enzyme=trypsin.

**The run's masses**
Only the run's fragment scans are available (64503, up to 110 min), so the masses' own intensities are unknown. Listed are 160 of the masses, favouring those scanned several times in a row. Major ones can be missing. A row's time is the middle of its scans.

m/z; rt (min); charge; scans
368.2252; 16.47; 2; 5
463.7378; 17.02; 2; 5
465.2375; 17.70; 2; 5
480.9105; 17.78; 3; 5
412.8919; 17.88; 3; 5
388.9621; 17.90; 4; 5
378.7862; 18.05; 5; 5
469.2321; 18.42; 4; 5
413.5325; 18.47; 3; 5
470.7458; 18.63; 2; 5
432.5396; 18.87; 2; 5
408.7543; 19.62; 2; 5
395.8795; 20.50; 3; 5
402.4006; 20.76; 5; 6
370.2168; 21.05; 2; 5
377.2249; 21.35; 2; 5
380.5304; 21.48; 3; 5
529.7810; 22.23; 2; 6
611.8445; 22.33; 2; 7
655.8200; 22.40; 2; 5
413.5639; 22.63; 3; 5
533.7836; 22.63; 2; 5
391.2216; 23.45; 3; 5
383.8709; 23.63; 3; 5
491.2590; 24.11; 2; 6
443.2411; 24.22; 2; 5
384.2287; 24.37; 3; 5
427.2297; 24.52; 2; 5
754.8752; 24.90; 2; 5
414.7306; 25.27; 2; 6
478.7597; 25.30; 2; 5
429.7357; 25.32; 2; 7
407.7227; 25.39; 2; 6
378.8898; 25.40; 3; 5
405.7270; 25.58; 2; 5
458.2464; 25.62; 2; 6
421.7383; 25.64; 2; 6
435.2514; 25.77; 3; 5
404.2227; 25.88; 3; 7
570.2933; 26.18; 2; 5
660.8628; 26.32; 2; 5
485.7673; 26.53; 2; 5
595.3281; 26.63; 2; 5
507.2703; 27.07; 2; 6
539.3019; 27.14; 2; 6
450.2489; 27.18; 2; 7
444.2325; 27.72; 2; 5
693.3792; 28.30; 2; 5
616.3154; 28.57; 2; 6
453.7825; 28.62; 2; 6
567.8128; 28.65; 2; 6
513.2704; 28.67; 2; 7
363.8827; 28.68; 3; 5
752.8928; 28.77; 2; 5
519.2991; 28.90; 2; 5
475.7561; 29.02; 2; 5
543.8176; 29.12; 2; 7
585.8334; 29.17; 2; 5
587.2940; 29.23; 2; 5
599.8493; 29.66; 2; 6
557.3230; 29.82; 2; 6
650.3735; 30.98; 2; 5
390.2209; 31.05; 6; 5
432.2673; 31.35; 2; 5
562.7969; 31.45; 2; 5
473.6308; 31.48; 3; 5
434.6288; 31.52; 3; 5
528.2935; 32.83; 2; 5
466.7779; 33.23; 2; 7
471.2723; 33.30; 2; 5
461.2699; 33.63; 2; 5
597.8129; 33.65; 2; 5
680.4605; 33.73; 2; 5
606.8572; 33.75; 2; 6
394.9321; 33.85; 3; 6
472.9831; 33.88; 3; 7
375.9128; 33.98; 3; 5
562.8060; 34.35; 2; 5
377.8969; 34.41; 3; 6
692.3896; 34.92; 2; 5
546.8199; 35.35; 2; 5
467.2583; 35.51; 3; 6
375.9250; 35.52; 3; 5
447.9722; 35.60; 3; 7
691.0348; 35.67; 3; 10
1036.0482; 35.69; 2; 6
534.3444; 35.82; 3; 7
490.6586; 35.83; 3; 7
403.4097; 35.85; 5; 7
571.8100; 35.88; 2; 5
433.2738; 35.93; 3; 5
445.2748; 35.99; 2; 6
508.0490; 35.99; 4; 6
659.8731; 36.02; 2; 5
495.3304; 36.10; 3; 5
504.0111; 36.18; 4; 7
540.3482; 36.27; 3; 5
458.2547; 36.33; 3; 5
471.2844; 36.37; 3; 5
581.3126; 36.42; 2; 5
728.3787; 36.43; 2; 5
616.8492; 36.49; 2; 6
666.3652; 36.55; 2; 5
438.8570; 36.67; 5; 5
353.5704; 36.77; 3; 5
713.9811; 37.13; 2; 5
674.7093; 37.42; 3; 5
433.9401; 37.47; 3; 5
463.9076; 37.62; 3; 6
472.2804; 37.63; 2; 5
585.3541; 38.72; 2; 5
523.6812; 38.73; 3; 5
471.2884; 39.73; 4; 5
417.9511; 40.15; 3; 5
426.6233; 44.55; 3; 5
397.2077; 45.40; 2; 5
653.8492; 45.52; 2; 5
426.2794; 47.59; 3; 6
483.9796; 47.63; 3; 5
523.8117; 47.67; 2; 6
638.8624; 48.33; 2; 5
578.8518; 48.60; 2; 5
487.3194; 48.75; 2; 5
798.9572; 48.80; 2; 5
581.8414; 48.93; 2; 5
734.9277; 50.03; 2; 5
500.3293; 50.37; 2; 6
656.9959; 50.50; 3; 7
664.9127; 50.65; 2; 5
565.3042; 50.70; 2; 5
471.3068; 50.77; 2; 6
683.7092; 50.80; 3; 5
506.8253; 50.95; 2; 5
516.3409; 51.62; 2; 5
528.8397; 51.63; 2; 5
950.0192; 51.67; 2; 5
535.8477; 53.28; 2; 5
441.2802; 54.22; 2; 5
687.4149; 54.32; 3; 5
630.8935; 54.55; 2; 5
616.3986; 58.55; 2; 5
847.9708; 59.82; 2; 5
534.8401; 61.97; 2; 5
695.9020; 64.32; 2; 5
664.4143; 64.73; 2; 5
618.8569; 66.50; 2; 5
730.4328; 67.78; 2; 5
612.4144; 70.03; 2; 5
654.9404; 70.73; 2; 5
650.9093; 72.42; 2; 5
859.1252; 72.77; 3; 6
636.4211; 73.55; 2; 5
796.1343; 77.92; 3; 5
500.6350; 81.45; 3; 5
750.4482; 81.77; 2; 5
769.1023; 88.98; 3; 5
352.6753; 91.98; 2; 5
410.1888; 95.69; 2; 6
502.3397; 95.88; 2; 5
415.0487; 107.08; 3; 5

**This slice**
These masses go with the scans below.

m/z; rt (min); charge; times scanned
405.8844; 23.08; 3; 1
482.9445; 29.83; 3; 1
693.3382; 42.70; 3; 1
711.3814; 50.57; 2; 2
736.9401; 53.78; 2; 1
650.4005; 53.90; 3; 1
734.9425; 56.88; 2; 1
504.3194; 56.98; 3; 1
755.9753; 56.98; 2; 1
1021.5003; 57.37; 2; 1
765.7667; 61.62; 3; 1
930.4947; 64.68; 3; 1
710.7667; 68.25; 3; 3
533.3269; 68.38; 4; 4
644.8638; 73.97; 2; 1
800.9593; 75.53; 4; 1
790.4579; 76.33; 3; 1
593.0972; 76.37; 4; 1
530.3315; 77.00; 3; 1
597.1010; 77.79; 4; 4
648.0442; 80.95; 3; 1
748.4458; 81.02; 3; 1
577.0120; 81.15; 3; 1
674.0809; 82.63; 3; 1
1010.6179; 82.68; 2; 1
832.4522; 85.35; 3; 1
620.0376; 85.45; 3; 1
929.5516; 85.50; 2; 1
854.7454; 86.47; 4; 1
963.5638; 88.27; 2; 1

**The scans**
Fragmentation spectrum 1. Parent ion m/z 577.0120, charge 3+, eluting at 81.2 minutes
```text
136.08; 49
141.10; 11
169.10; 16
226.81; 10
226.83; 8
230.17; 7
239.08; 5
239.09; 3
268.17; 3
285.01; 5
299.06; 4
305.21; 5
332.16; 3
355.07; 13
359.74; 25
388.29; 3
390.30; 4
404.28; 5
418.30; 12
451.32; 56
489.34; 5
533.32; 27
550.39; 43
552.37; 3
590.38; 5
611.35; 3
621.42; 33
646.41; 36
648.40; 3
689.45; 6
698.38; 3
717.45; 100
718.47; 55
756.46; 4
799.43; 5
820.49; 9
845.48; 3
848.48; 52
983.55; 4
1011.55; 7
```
Fragment assignments: 136.08 imm Y; 141.10 PA-CO internal; 169.10 PA internal; 268.17 PAV internal; 305.21 intact tag; 332.16 YPA internal; 359.74 y4^2+; 390.30 a1; 418.30 b1; 451.32 y1; 533.32 b2; 550.39 y2; 621.42 y3; 646.41 b3; 689.45 a4; 717.45 b4; 718.47 y4; 820.49 a5; 848.48 b5; 983.55 a6; 1011.55 b6
Possible peptides: {"[TMTpro]-IDLAMYPAVK[TMTpro]": "99%"}

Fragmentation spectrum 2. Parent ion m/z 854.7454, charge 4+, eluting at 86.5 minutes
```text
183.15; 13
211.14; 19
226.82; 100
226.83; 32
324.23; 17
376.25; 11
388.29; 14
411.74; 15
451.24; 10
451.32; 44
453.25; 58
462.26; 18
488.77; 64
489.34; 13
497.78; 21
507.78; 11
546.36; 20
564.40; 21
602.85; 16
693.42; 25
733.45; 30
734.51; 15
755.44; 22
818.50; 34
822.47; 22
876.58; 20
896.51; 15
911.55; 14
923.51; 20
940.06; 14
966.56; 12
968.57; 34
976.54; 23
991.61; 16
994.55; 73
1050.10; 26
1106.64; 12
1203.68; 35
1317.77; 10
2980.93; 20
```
Fragment assignments: 183.15 PI-CO internal; 211.14 PI internal; 324.23 PIL internal; 376.25 b1; 451.32 y1; 489.34 b2; 546.36 b3; 564.40 y2; 693.42 b4; 734.51 y4; 818.50 y10^2+; 822.47 b5; 876.58 y6; 911.55 y12^2+; 923.51 b6; 940.06 y13^2+; 966.56 a7; 968.57 y14^2+; 976.54 y23^3+; 991.61 y7; 994.55 b7; 1050.10 y15^2+; 1106.64 y8; 1203.68 y9; 1317.77 b10
Possible peptides: {"[TMTpro]-ALGFETAPILYGGSVK[TMTpro]PDN[Deamidated]AAGLIK[TMTpro]": "99%"}

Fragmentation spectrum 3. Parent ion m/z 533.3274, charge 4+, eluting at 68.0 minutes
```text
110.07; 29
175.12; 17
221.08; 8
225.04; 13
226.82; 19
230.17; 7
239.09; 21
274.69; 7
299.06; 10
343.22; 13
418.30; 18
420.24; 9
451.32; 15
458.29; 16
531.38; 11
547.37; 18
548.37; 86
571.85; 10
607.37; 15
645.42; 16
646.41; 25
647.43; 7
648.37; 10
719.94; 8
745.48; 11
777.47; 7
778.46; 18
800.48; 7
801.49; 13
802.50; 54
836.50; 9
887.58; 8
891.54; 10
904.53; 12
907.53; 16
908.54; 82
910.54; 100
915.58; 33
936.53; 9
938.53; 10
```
Fragment assignments: 175.12 y1; 418.30 b1; 458.29 y6^2+; 531.38 b2; 571.85 y8^2+; 607.37 y9^2+; 800.48 b5-H2O; 801.49 y5-NH3
Possible peptides: {"[TMTpro]-ILEGTVANLPPK[TMTpro]GGR": "90%"}

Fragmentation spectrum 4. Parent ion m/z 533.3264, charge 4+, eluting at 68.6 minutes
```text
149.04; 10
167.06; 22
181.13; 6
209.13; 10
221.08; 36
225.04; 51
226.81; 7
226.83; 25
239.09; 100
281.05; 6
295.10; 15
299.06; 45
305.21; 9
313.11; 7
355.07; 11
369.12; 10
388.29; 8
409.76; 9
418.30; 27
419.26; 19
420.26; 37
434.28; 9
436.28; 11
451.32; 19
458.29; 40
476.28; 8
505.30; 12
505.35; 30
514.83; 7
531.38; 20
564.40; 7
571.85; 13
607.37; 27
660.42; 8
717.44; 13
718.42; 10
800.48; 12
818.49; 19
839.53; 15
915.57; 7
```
The same precursor as scan 3. The peaks in common include that scan's b1, b2, y6^2+, y8^2+ and y9^2+.
Fragment assignments: 305.21 intact tag; 409.76 y5^2+; 418.30 b1; 458.29 y6^2+; 514.83 y7^2+; 531.38 b2; 571.85 y8^2+; 607.37 y9^2+; 660.42 b3; 717.44 b4; 800.48 b5-H2O; 818.49 b5; 915.57 y6
Possible peptides: {"[TMTpro]-ILEGTVANLPPK[TMTpro]GGR": "99%"}

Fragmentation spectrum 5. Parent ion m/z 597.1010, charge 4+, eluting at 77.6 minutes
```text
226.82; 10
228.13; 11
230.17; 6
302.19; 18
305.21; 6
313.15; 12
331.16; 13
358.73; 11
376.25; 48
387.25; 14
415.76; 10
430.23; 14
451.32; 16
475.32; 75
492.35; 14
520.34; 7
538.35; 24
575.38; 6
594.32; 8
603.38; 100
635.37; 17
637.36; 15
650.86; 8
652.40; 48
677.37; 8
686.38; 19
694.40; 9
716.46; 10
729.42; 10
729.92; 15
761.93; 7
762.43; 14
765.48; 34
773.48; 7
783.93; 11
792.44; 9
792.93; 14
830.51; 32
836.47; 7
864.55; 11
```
Fragment assignments: 305.21 intact tag; 451.32 y1; 475.32 b2; 575.38 a3; 603.38 b3; 716.46 b4
Possible peptides: {"[TMTpro]-GIQIIN[Deamidated]ATPGSLLDAYK[TMTpro] via the M+2 peak": "30%", "[TMTpro]-VYFGK[TMTpro]INM[Oxidation]VGNSK[TMTpro]": "10%", "something else": "60%"}

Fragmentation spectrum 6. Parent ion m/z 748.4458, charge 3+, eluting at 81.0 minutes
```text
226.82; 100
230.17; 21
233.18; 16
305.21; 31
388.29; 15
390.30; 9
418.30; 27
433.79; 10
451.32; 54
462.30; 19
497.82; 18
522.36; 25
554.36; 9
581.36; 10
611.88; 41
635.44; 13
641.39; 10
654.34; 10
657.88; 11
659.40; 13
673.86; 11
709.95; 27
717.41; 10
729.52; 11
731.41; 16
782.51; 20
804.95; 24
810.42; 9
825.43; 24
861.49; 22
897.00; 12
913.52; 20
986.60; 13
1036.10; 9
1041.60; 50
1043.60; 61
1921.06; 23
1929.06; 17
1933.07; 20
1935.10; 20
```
Fragment assignments: 305.21 intact tag; 390.30 a1; 418.30 b1; 451.32 y1; 522.36 y2; 581.36 b2; 635.44 y3; 657.88 b6^2+; 709.95 y7^2+; 731.41 b7^2+; 782.51 y4; 804.95 b8^2+; 825.43 b4; 861.49 b9^2+; 897.00 b10^2+; 913.52 y10^2+; 986.60 y6
Possible peptides: {"[TMTpro]-LYEDK[TMTpro]GFFLAK[TMTpro]": "99%"}

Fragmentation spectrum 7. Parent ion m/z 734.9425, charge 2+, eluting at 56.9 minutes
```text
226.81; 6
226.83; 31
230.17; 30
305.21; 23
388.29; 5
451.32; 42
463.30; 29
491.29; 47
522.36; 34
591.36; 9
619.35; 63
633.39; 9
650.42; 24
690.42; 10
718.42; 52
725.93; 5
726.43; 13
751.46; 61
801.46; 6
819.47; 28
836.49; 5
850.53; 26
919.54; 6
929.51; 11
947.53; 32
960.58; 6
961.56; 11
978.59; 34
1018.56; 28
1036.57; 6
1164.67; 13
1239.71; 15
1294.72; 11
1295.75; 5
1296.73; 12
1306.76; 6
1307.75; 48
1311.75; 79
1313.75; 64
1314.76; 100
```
Fragment assignments: 305.21 intact tag; 451.32 y1; 463.30 a1; 491.29 b1; 522.36 y2; 591.36 a2; 619.35 b2; 633.39 y3-NH3; 650.42 y3; 690.42 a3; 718.42 b3; 725.93 precursor-H2O^2+; 726.43 precursor-NH3^2+; 751.46 y4; 801.46 b4-H2O; 819.47 b4; 850.53 y5; 919.54 a5; 929.51 b5-H2O; 947.53 b5; 960.58 y6-H2O; 961.56 y6-NH3; 978.59 y6; 1018.56 b6
Possible peptides: {"[TMTpro]-WQVTQAK[TMTpro]": "99%"}

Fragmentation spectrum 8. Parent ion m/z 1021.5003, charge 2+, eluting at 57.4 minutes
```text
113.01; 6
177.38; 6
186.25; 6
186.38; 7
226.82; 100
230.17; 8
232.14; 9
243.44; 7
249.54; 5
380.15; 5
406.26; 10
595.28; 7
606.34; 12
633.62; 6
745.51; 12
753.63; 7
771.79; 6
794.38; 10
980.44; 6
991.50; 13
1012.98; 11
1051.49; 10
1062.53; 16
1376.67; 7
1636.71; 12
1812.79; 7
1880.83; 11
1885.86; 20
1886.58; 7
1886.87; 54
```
Fragment assignments: 232.14 y2; 406.26 b1; 595.28 y5; 606.34 b3; 794.38 y7; 980.44 y8; 991.50 b6; 1012.98 precursor-NH3^2+; 1051.49 y9; 1062.53 b7; 1376.67 b9; 1636.71 y14
Possible peptides: {"[TMTpro]-TAEQQEAWQAYAEGR": "99%"}

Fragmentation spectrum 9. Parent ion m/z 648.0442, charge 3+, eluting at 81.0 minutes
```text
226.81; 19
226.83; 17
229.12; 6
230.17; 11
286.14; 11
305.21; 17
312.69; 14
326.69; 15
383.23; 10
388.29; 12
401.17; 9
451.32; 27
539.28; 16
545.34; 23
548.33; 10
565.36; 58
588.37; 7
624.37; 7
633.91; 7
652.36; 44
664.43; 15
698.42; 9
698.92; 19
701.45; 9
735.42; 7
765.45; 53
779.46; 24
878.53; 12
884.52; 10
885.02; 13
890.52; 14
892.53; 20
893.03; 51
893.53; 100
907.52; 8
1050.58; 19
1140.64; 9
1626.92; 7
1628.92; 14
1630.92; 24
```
Fragment assignments: 286.14 LDG internal; 305.21 intact tag; 401.17 DGLD internal; 451.32 y1; 539.28 b2; 548.33 y2-NH3; 565.36 y2; 588.37 b3-CH4SO; 624.37 a3; 652.36 b3; 664.43 y3; 701.45 b4-CH4SO; 765.45 b4; 779.46 y4; 878.53 b5; 1050.58 b7
Possible peptides: {"[TMTpro]-M[Oxidation]SILLDGLDVNK[TMTpro]": "99%"}

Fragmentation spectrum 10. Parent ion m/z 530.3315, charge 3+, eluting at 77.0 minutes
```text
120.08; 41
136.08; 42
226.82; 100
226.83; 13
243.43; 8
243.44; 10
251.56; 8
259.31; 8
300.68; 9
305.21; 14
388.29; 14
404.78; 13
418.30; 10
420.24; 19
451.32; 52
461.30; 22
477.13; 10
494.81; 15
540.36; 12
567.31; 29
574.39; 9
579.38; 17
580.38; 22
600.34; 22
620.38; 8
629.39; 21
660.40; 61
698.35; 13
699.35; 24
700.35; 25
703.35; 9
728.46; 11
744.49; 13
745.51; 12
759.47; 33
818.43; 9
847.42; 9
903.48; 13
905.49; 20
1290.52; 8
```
Fragment assignments: nothing assigned
Possible peptides: unassigned

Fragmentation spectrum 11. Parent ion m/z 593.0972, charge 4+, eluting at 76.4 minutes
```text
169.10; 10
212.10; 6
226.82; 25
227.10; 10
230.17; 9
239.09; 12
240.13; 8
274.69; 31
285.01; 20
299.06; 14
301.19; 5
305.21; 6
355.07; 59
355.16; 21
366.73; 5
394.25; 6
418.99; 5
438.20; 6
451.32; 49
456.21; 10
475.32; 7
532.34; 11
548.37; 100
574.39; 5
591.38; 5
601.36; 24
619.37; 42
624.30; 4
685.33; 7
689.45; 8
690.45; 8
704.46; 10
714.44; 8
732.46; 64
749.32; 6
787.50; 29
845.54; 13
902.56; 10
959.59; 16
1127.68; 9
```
Fragment assignments: 169.10 PA internal; 212.10 GGP internal; 227.10 PE internal; 240.13 PAA internal; 274.69 y2^2+; 305.21 intact tag; 355.16 PEQ internal; 394.25 y5^2+; 451.32 y1; 456.21 PEQT internal; 475.32 b2; 532.34 b3; 548.37 y2; 591.38 a4; 601.36 b4-H2O; 619.37 b4; 624.30 PAPEQT internal; 690.45 y4; 704.46 a5; 714.44 b5-H2O; 732.46 b5; 787.50 y5; 845.54 b6; 902.56 b7; 959.59 b8; 1127.68 b10
Possible peptides: {"[TMTpro]-GLGSLLGGPAPEQTPAAPK[TMTpro]": "99%"}

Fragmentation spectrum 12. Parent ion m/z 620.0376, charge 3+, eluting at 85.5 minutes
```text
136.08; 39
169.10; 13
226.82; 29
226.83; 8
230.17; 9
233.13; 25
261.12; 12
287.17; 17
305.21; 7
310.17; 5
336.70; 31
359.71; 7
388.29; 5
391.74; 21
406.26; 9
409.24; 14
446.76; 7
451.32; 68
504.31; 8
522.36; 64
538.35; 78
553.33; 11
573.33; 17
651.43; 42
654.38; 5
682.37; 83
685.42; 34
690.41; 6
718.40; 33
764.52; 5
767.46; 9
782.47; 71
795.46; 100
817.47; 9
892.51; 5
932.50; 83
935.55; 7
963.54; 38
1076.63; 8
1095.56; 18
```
Fragment assignments: 136.08 imm Y; 169.10 PA internal; 233.13 PY-CO internal; 261.12 PY internal; 305.21 intact tag; 391.74 y4^2+; 406.26 b1; 451.32 y1; 522.36 y2; 553.33 b2; 654.38 a3; 682.37 b3; 685.42 y3; 718.40 y10-NH3^2+; 767.46 a4; 782.47 y4; 795.46 b4; 892.51 b5; 935.55 a6; 963.54 b6; 1076.63 b7
Possible peptides: {"[TMTpro]-TFELPALPYAK[TMTpro]": "99%"}

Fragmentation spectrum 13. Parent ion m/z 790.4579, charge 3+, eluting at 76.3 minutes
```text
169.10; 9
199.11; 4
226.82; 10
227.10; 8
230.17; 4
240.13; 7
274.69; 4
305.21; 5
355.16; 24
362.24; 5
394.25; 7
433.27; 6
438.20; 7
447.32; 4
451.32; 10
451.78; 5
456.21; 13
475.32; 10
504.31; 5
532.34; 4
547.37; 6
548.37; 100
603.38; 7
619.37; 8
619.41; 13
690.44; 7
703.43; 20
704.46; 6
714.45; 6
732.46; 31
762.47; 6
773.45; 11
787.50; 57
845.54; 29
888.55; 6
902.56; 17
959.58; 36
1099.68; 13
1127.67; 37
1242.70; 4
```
The same neutral mass as scan 11, at another charge and at about the same time. Shared peaks include scan 11's b8, b10, y1, y2, y2^2+, y4, y5 and y5^2+.
Fragment assignments: 169.10 PA internal; 199.11 TP internal; 227.10 PE internal; 240.13 PAA internal; 274.69 y2^2+; 305.21 intact tag; 355.16 PEQ internal; 362.24 b1; 394.25 y5^2+; 447.32 a2; 451.32 y1; 456.21 PEQT internal; 475.32 b2; 532.34 b3; 548.37 y2; 619.37 b4; 619.41 y3; 690.44 y4; 704.46 a5; 714.45 b5-H2O; 732.46 b5; 787.50 y5; 845.54 b6; 888.55 y6; 902.56 b7; 959.58 b8; 1099.68 a10; 1127.67 b10; 1242.70 y9
Possible peptides: {"[TMTpro]-GLGSLLGGPAPEQTPAAPK[TMTpro]": "99%"}

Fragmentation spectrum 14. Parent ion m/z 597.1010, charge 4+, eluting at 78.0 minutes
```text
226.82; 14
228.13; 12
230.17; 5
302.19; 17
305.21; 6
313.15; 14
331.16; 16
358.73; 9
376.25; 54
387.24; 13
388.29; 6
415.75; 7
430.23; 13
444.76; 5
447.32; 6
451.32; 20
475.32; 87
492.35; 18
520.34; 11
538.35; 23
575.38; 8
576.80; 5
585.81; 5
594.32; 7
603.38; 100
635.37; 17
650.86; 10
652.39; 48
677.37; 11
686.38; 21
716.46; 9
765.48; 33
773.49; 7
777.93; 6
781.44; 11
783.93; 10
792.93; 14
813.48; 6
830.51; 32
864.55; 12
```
Fragment assignments: 305.21 intact tag; 447.32 a2; 451.32 y1; 475.32 b2; 575.38 a3; 603.38 b3; 716.46 b4
Possible peptides: {"[TMTpro]-GIQIIN[Deamidated]ATPGSLLDAYK[TMTpro] via the M+2 peak": "30%", "something else": "70%"}

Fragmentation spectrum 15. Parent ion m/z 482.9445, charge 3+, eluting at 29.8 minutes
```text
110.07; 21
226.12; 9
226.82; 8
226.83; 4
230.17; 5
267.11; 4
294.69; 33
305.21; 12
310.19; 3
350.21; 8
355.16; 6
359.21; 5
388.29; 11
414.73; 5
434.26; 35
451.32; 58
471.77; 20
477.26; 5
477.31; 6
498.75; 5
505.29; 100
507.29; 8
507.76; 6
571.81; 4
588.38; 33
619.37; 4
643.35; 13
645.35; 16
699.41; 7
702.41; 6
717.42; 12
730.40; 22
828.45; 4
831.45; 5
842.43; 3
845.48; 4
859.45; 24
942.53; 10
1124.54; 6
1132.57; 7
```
Fragment assignments: 110.07 imm H; 226.12 PQ internal; 267.11 EH internal; 294.69 y2^2+; 305.21 intact tag; 350.21 y3-H2O^2+; 355.16 PQE internal; 359.21 y3^2+; 414.73 y4-NH3^2+; 434.26 b1; 451.32 y1; 471.77 y5^2+; 498.75 b6^2+; 505.29 b2; 507.29 y6^2+; 588.38 y2; 699.41 y3-H2O; 702.41 a4; 717.42 y3; 730.40 b4; 828.45 y4-NH3; 831.45 a5; 842.43 b5-NH3; 845.48 y4; 859.45 b5; 942.53 y5
Possible peptides: {"[TMTpro]-EAPQEHK[TMTpro]": "99%"}

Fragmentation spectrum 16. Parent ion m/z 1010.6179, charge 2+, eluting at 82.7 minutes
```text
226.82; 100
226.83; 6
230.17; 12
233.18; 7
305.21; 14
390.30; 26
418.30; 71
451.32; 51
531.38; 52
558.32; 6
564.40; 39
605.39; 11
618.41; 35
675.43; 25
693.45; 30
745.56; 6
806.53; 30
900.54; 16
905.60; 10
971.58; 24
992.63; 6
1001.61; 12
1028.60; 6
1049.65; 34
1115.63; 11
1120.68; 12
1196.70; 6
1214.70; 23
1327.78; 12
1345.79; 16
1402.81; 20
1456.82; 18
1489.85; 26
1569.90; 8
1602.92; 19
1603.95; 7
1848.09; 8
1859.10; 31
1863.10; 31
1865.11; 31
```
Fragment assignments: 305.21 intact tag; 390.30 a1; 418.30 b1; 451.32 y1; 531.38 b2; 564.40 y2; 618.41 b3; 675.43 b4; 693.45 y3; 806.53 y4; 900.54 b6; 905.60 y5; 971.58 b7; 992.63 y6; 1001.61 precursor-H2O^2+; 1028.60 b8; 1049.65 y7; 1115.63 b9; 1120.68 y8; 1196.70 b10-H2O; 1214.70 b10; 1327.78 b11; 1345.79 y10; 1402.81 y11; 1456.82 b12; 1489.85 y12; 1569.90 b13; 1602.92 y13
Possible peptides: {"[TMTpro]-ILSGPQAGSVLELK[TMTpro]": "99%"}

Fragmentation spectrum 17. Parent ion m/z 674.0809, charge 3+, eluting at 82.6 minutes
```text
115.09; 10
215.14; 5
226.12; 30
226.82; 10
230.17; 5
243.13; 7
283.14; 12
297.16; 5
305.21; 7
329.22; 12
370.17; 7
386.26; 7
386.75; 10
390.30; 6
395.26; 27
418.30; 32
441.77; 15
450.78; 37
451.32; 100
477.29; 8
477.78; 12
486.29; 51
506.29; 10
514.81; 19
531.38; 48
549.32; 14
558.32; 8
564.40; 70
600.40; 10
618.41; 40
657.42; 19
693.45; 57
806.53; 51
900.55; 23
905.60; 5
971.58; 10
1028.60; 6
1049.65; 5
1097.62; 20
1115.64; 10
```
Same neutral mass as scan 16, in a different charge state and at about the same time. Recurring here: that scan's b8, b9, y1, y2, y3, y4, y5 and y7.
Fragment assignments: 215.14 LE-CO internal; 226.12 PQ internal; 243.13 LE internal; 283.14 GPQ internal; 297.16 PQA internal; 305.21 intact tag; 370.17 SGPQ internal; 390.30 a1; 418.30 b1; 451.32 y1; 531.38 b2; 564.40 y2; 600.40 b3-H2O; 618.41 b3; 657.42 b4-H2O; 693.45 y3; 806.53 y4; 900.55 b6; 905.60 y5; 971.58 b7; 1028.60 b8; 1049.65 y7; 1097.62 b9-H2O; 1115.64 b9
Possible peptides: {"[TMTpro]-ILSGPQAGSVLELK[TMTpro]": "99%"}

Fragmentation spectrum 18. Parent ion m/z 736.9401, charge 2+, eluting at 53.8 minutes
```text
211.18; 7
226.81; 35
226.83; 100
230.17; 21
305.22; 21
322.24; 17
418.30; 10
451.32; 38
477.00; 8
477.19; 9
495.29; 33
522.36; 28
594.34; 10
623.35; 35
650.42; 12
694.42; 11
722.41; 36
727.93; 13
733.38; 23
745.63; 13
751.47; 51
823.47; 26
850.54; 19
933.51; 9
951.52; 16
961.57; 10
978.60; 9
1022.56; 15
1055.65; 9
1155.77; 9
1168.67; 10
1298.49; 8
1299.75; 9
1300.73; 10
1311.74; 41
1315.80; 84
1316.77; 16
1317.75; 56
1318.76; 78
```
Compared with scan 7, the neutral mass is about 4.00 Da heavier. Recurring here: that scan's y1, y2, y3, y4, y5 and y6. Shifted by that mass: scan 7's b1 to 495.29, b2 to 623.35, b3 to 722.41, b4 to 823.47, b5 to 951.52.
Fragment assignments: 305.22 intact tag; 451.32 y1; 495.29 b1; 522.36 y2; 623.35 b2; 650.42 y3; 694.42 a3; 722.41 b3; 727.93 precursor-H2O^2+; 751.47 y4; 823.47 b4; 850.54 y5; 933.51 b5-H2O; 951.52 b5; 961.57 y6-NH3; 978.60 y6; 1022.56 b6
Possible peptides: {"[TMTpro]-W[Trp->Kynurenin]QVTQAK[TMTpro]": "90%"}

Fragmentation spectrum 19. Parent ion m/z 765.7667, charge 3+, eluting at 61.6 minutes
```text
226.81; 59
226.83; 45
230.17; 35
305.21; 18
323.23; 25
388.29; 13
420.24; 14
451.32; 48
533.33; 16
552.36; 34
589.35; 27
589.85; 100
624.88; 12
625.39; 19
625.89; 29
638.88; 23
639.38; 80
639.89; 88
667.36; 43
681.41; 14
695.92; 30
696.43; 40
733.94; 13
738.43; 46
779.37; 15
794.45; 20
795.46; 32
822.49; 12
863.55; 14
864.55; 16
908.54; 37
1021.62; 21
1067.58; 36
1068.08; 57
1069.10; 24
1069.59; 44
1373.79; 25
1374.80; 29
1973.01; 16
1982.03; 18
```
Fragment assignments: 305.21 intact tag; 420.24 b1; 451.32 y1; 779.37 b4; 822.49 y4
Possible peptides: {"[TMTpro]-DTEEVYK[TMTpro]EIEK[TMTpro]": "90%"}

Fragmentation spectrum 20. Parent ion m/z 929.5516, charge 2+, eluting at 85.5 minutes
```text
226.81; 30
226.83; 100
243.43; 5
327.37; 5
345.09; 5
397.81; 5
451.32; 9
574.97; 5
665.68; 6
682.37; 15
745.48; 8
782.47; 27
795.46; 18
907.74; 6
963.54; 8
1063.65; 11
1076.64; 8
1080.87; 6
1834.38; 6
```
Same neutral mass as scan 12, at another charge and at about the same time. Recurring here: scan 12's b3, b4, b6, b7, y1 and y4.
Fragment assignments: 451.32 y1; 682.37 b3; 782.47 y4; 795.46 b4; 963.54 b6; 1063.65 y7; 1076.64 b7
Possible peptides: {"[TMTpro]-TFELPALPYAK[TMTpro]": "99%"}

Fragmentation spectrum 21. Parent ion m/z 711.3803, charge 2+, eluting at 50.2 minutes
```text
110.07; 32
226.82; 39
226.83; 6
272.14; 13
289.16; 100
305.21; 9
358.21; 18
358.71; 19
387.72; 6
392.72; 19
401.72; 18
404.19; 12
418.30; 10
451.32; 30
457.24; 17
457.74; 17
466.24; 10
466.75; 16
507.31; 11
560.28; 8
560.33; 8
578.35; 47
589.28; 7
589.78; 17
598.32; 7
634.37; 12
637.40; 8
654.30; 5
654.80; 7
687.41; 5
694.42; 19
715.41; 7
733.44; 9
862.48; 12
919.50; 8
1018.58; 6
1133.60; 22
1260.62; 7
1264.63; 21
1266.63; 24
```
Fragment assignments: 272.14 y2-NH3; 289.16 y2; 305.21 intact tag; 404.19 y3; 418.30 b1; 560.28 y5; 634.37 b3; 733.44 b4; 862.48 b5; 919.50 b6; 1018.58 b7; 1133.60 b8
Possible peptides: {"[TMTpro]-LSEVEGVN[Deamidated]NR": "99%"}

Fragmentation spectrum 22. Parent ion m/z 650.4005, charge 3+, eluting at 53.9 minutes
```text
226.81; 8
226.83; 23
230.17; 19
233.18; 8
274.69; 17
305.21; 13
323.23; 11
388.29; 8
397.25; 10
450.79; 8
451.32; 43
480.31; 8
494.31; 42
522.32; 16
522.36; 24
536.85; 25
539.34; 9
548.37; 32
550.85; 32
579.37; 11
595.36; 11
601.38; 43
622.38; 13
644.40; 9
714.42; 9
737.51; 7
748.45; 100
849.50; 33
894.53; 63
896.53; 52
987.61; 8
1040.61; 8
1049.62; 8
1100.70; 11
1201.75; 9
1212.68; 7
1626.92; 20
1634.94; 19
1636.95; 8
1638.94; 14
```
Fragment assignments: 305.21 intact tag; 450.79 b2^2+; 451.32 y1; 494.31 b3^2+; 522.36 y2; 550.85 b4^2+; 601.38 b5^2+; 644.40 precursor-H2O^3+; 714.42 b7^2+; 737.51 b1; 748.45 y4; 849.50 y5; 987.61 b3; 1049.62 y7; 1100.70 b4; 1201.75 b5; 1212.68 y8
Possible peptides: {"[TMTpro]-K[TMTpro]YSITPEAK[TMTpro]": "99%"}

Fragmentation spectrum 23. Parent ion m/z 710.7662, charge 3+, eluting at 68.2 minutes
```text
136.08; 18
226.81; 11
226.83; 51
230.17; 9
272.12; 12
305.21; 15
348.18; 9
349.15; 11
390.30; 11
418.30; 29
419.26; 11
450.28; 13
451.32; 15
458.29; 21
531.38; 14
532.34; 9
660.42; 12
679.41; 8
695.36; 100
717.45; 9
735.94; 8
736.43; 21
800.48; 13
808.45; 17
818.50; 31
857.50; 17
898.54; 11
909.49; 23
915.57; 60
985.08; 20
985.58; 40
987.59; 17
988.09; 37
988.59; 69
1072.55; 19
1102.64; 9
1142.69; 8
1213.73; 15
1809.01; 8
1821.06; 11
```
Same neutral mass as scan 4, in a different charge state and at about the same time. The peaks in common include scan 4's b1, b2, b3, b4, b5, y6 and y6^2+.
Fragment assignments: 305.21 intact tag; 390.30 a1; 418.30 b1; 458.29 y6^2+; 531.38 b2; 660.42 b3; 717.45 b4; 735.94 y12^2+; 818.50 b5; 898.54 y6-NH3; 915.57 y6; 988.59 b7; 1102.64 b8; 1142.69 y8; 1213.73 y9
Possible peptides: {"[TMTpro]-ILEGTVANLPPK[TMTpro]GGR": "99%"}

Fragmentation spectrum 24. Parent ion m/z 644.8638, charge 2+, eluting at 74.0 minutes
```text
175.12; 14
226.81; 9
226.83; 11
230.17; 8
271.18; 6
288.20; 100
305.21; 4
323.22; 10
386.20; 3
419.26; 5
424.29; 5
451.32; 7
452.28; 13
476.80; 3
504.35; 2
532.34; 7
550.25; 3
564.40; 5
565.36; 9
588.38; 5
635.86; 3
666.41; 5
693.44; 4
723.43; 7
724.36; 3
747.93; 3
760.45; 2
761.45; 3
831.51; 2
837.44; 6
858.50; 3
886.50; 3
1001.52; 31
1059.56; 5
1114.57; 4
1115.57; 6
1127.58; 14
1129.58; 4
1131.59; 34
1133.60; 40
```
Fragment assignments: 175.12 y1; 271.18 y2-NH3; 288.20 y2; 305.21 intact tag; 386.20 y3-NH3; 424.29 a1; 452.28 b1; 565.36 b2; 635.86 precursor-H2O^2+; 666.41 b3; 723.43 b4; 724.36 y6; 837.44 y7; 858.50 a5; 886.50 b5; 1001.52 b6
Possible peptides: {"[TMTpro]-FLTGYDLR": "99%"}

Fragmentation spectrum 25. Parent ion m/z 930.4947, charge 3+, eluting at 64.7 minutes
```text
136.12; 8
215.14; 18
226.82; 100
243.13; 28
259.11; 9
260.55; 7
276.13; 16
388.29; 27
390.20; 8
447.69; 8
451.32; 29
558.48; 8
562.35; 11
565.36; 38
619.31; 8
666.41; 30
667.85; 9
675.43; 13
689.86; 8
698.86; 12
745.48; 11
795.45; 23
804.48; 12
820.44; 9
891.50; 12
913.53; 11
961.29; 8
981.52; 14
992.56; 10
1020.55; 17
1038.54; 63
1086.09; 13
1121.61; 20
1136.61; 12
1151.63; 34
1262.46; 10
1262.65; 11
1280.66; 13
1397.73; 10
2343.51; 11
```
Fragment assignments: 215.14 a2; 243.13 b2; 276.13 FQ internal; 390.20 b3; 451.32 y1; 562.35 EK[TMTpro] internal; 565.36 y2; 619.31 b5; 666.41 y3; 675.43 EK[TMTpro]L internal; 689.86 b9-H2O^2+; 698.86 b9^2+; 795.45 y4; 804.48 EEK[TMTpro]L internal; 913.53 y11^2+; 981.52 y6; 1038.54 y7; 1086.09 y14^2+; 1136.61 y15^2+; 1151.63 y8; 1262.65 y9-H2O; 1280.66 y9
Possible peptides: {"LEFQTSEEK[TMTpro]LEIGGEETNK[TMTpro]": "99%"}

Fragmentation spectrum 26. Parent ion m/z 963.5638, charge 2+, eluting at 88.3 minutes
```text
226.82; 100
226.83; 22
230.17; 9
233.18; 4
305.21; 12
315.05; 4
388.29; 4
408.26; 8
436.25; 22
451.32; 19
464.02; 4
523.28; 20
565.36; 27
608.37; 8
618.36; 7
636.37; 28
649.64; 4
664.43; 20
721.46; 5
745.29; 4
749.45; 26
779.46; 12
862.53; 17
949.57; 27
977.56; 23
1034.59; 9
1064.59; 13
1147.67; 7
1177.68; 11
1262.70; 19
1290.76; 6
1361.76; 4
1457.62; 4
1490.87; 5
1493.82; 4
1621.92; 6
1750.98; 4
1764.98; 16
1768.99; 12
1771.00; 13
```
Relative to scan 9, the neutral mass is about 16.00 Da lighter. Shared peaks include that scan's y1, y2, y3 and y4. Shifted by that mass: scan 9's b2 to 523.28, b3 to 636.37, b4 to 749.45, b5 to 862.53, b7 to 1034.59.
Fragment assignments: 305.21 intact tag; 408.26 a1; 436.25 b1; 451.32 y1; 523.28 b2; 565.36 y2; 608.37 a3; 618.36 b3-H2O; 636.37 b3; 664.43 y3; 721.46 a4; 749.45 b4; 779.46 y4; 862.53 b5; 949.57 y6; 977.56 b6; 1034.59 b7; 1064.59 y7; 1147.67 b8; 1177.68 y8; 1262.70 b9; 1290.76 y9; 1361.76 b10; 1490.87 y11
Possible peptides: {"[TMTpro]-MSILLDGLDVNK[TMTpro]": "99%"}

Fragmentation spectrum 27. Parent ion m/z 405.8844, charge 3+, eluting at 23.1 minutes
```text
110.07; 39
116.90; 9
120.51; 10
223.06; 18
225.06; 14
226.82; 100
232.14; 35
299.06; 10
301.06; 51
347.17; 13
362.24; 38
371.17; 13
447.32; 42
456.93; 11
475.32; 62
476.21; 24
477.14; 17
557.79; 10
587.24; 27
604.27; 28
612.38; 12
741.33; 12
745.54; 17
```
Fragment assignments: 110.07 imm H; 232.14 y2; 347.17 y3; 362.24 b1; 371.17 y6^2+; 447.32 a2; 475.32 b2; 476.21 y4; 587.24 y5-NH3; 604.27 y5; 612.38 b3; 741.33 y6
Possible peptides: {"[TMTpro]-GLHQEDGR": "99%"}

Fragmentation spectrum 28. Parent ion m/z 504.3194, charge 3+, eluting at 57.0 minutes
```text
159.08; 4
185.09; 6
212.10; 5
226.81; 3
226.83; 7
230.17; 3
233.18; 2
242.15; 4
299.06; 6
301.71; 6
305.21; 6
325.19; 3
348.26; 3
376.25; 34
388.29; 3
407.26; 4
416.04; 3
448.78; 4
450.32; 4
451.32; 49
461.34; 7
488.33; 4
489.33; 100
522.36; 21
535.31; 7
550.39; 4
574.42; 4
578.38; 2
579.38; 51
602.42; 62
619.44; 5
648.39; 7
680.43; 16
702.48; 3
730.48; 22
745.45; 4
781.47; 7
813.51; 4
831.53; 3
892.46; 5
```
Fragment assignments: 159.08 TG internal; 242.15 LQ internal; 305.21 intact tag; 348.26 a1; 376.25 b1; 451.32 y1; 461.34 a2; 489.33 b2; 522.36 y2; 574.42 a3; 579.38 y3; 602.42 b3; 680.43 y4; 702.48 a4; 730.48 b4; 781.47 y5; 813.51 b5-H2O; 831.53 b5
Possible peptides: {"[TMTpro]-AILQTTGAK[TMTpro]": "99%"}

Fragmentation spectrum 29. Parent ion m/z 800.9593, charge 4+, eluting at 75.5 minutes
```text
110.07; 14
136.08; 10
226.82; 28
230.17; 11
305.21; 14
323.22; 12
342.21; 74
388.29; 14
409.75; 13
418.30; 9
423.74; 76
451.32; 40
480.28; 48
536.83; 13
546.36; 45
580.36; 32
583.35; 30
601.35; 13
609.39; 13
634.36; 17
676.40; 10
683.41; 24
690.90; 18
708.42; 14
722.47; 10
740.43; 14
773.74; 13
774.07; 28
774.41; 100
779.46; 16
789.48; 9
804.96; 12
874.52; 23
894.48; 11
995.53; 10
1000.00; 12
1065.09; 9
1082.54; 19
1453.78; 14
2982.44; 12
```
Fragment assignments: 110.07 imm H; 136.08 imm Y; 305.21 intact tag; 342.21 b3^2+; 418.30 b1; 423.74 b4^2+; 451.32 y1; 480.28 b5^2+; 536.83 b6^2+; 546.36 b2; 580.36 y2; 583.35 b9^3+; 601.35 b7^2+; 676.40 ENK[TMTpro] internal; 683.41 b3; 708.42 y3; 779.46 y4; 789.48 IENK[TMTpro] internal; 874.52 b9^2+; 894.48 y5; 995.53 y6; 1065.09 y13^2+; 1453.78 y10
Possible peptides: {"[TMTpro]-LQHYLIENK[TMTpro]PLFTTDAQEK[TMTpro]": "99%"}

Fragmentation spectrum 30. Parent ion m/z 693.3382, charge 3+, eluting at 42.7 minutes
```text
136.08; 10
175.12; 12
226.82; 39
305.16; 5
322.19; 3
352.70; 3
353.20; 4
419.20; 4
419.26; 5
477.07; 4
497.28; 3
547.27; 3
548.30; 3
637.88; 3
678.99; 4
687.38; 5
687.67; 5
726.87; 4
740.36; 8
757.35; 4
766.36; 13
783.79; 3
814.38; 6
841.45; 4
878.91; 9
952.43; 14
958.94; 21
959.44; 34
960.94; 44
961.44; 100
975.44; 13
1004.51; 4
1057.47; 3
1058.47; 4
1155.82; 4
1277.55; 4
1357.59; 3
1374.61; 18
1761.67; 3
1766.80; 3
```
Fragment assignments: 136.08 imm Y; 175.12 y1; 305.16 y2-NH3; 322.19 y2; 352.70 b3^2+; 419.20 y3-NH3; 419.26 b1; 548.30 b2; 687.38 b3-NH3; 687.67 precursor-NH3^3+; 740.36 b11^2+; 757.35 y6; 814.38 y7; 841.45 b5-NH3; 878.91 b13^2+; 952.43 b14^2+; 1004.51 b6-NH3; 1057.47 y9; 1058.47 y9 isotope; 1277.55 y11; 1357.59 y12-NH3; 1374.61 y12
Possible peptides: {"[TMTpro]-NERPGYENGGTYNFR": "99%"}

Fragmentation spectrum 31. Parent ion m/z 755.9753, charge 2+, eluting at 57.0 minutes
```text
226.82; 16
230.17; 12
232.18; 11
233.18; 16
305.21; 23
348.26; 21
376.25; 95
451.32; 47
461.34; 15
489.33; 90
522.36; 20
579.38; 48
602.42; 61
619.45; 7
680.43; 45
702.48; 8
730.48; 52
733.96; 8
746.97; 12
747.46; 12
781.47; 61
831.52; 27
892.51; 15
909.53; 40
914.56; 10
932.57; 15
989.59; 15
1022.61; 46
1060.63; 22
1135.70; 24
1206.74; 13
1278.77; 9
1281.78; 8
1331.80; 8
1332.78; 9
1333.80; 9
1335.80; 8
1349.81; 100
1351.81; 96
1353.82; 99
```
Same neutral mass as scan 28, in a different charge state and at about the same time. The peaks in common include scan 28's b3, b4, b5, y1, y2, y3, y4 and y5.
Fragment assignments: 305.21 intact tag; 348.26 a1; 376.25 b1; 451.32 y1; 461.34 a2; 489.33 b2; 522.36 y2; 579.38 y3; 602.42 b3; 680.43 y4; 702.48 a4; 730.48 b4; 746.97 precursor-H2O^2+; 747.46 precursor-NH3^2+; 781.47 y5; 831.52 b5; 892.51 y6-NH3; 909.53 y6; 914.56 b6-H2O; 932.57 b6; 989.59 b7; 1022.61 y7; 1060.63 b8; 1135.70 y8
Possible peptides: {"[TMTpro]-AILQTTGAK[TMTpro]": "99%"}

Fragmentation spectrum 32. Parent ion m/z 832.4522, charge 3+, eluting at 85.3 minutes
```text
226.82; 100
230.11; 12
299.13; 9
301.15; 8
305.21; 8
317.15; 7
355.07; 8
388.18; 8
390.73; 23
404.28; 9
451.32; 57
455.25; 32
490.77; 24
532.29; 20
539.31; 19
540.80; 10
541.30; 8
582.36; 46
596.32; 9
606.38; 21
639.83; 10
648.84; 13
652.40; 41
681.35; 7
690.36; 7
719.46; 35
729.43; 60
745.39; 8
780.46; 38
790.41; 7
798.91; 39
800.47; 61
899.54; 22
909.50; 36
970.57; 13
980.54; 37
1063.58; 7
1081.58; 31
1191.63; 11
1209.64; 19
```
Fragment assignments: 230.11 TQ internal; 299.13 TQS-H2O internal; 301.15 ATQ internal; 305.21 intact tag; 317.15 TQS internal; 388.18 ATQS internal; 451.32 y1; 539.31 b2; 582.36 y2; 652.40 b3; 729.43 y3; 780.46 b4; 800.47 y4; 899.54 y5; 909.50 b5; 970.57 y6; 980.54 b6; 1063.58 b7-H2O; 1081.58 b7; 1191.63 b8-H2O; 1209.64 b8
Possible peptides: {"[TMTpro]-SFIQEATQSTQAVAFMK[TMTpro]": "99%"}

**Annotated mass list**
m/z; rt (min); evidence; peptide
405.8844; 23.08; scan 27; [TMTpro]-GLHQEDGR
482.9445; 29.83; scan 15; [TMTpro]-EAPQEHK[TMTpro]
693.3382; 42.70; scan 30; [TMTpro]-NERPGYENGGTYNFR
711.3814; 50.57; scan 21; [TMTpro]-LSEVEGVN[Deamidated]NR
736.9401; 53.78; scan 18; [TMTpro]-W[Trp->Kynurenin]QVTQAK[TMTpro]
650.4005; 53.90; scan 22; [TMTpro]-K[TMTpro]YSITPEAK[TMTpro]
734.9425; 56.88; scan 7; [TMTpro]-WQVTQAK[TMTpro]
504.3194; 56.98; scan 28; [TMTpro]-AILQTTGAK[TMTpro]
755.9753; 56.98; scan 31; [TMTpro]-AILQTTGAK[TMTpro]
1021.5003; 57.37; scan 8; [TMTpro]-TAEQQEAWQAYAEGR
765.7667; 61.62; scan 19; [TMTpro]-DTEEVYK[TMTpro]EIEK[TMTpro]
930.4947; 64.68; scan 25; LEFQTSEEK[TMTpro]LEIGGEETNK[TMTpro]
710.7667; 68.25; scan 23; [TMTpro]-ILEGTVANLPPK[TMTpro]GGR
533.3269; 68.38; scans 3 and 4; [TMTpro]-ILEGTVANLPPK[TMTpro]GGR
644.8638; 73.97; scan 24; [TMTpro]-FLTGYDLR
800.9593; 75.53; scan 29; [TMTpro]-LQHYLIENK[TMTpro]PLFTTDAQEK[TMTpro]
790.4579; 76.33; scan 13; [TMTpro]-GLGSLLGGPAPEQTPAAPK[TMTpro]
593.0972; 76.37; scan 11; [TMTpro]-GLGSLLGGPAPEQTPAAPK[TMTpro]
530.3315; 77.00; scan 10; unlabelled
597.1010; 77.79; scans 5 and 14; [TMTpro]-GIQIIN[Deamidated]ATPGSLLDAYK[TMTpro] via the M+2 peak (only a guess)
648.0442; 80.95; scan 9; [TMTpro]-M[Oxidation]SILLDGLDVNK[TMTpro]
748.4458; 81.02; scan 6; [TMTpro]-LYEDK[TMTpro]GFFLAK[TMTpro]
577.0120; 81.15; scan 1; [TMTpro]-IDLAMYPAVK[TMTpro]
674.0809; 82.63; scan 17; [TMTpro]-ILSGPQAGSVLELK[TMTpro]
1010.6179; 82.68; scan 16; [TMTpro]-ILSGPQAGSVLELK[TMTpro]
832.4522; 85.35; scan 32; [TMTpro]-SFIQEATQSTQAVAFMK[TMTpro]
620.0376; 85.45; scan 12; [TMTpro]-TFELPALPYAK[TMTpro]
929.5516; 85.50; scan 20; [TMTpro]-TFELPALPYAK[TMTpro]
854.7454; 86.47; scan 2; [TMTpro]-ALGFETAPILYGGSVK[TMTpro]PDN[Deamidated]AAGLIK[TMTpro]
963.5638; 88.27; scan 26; [TMTpro]-MSILLDGLDVNK[TMTpro]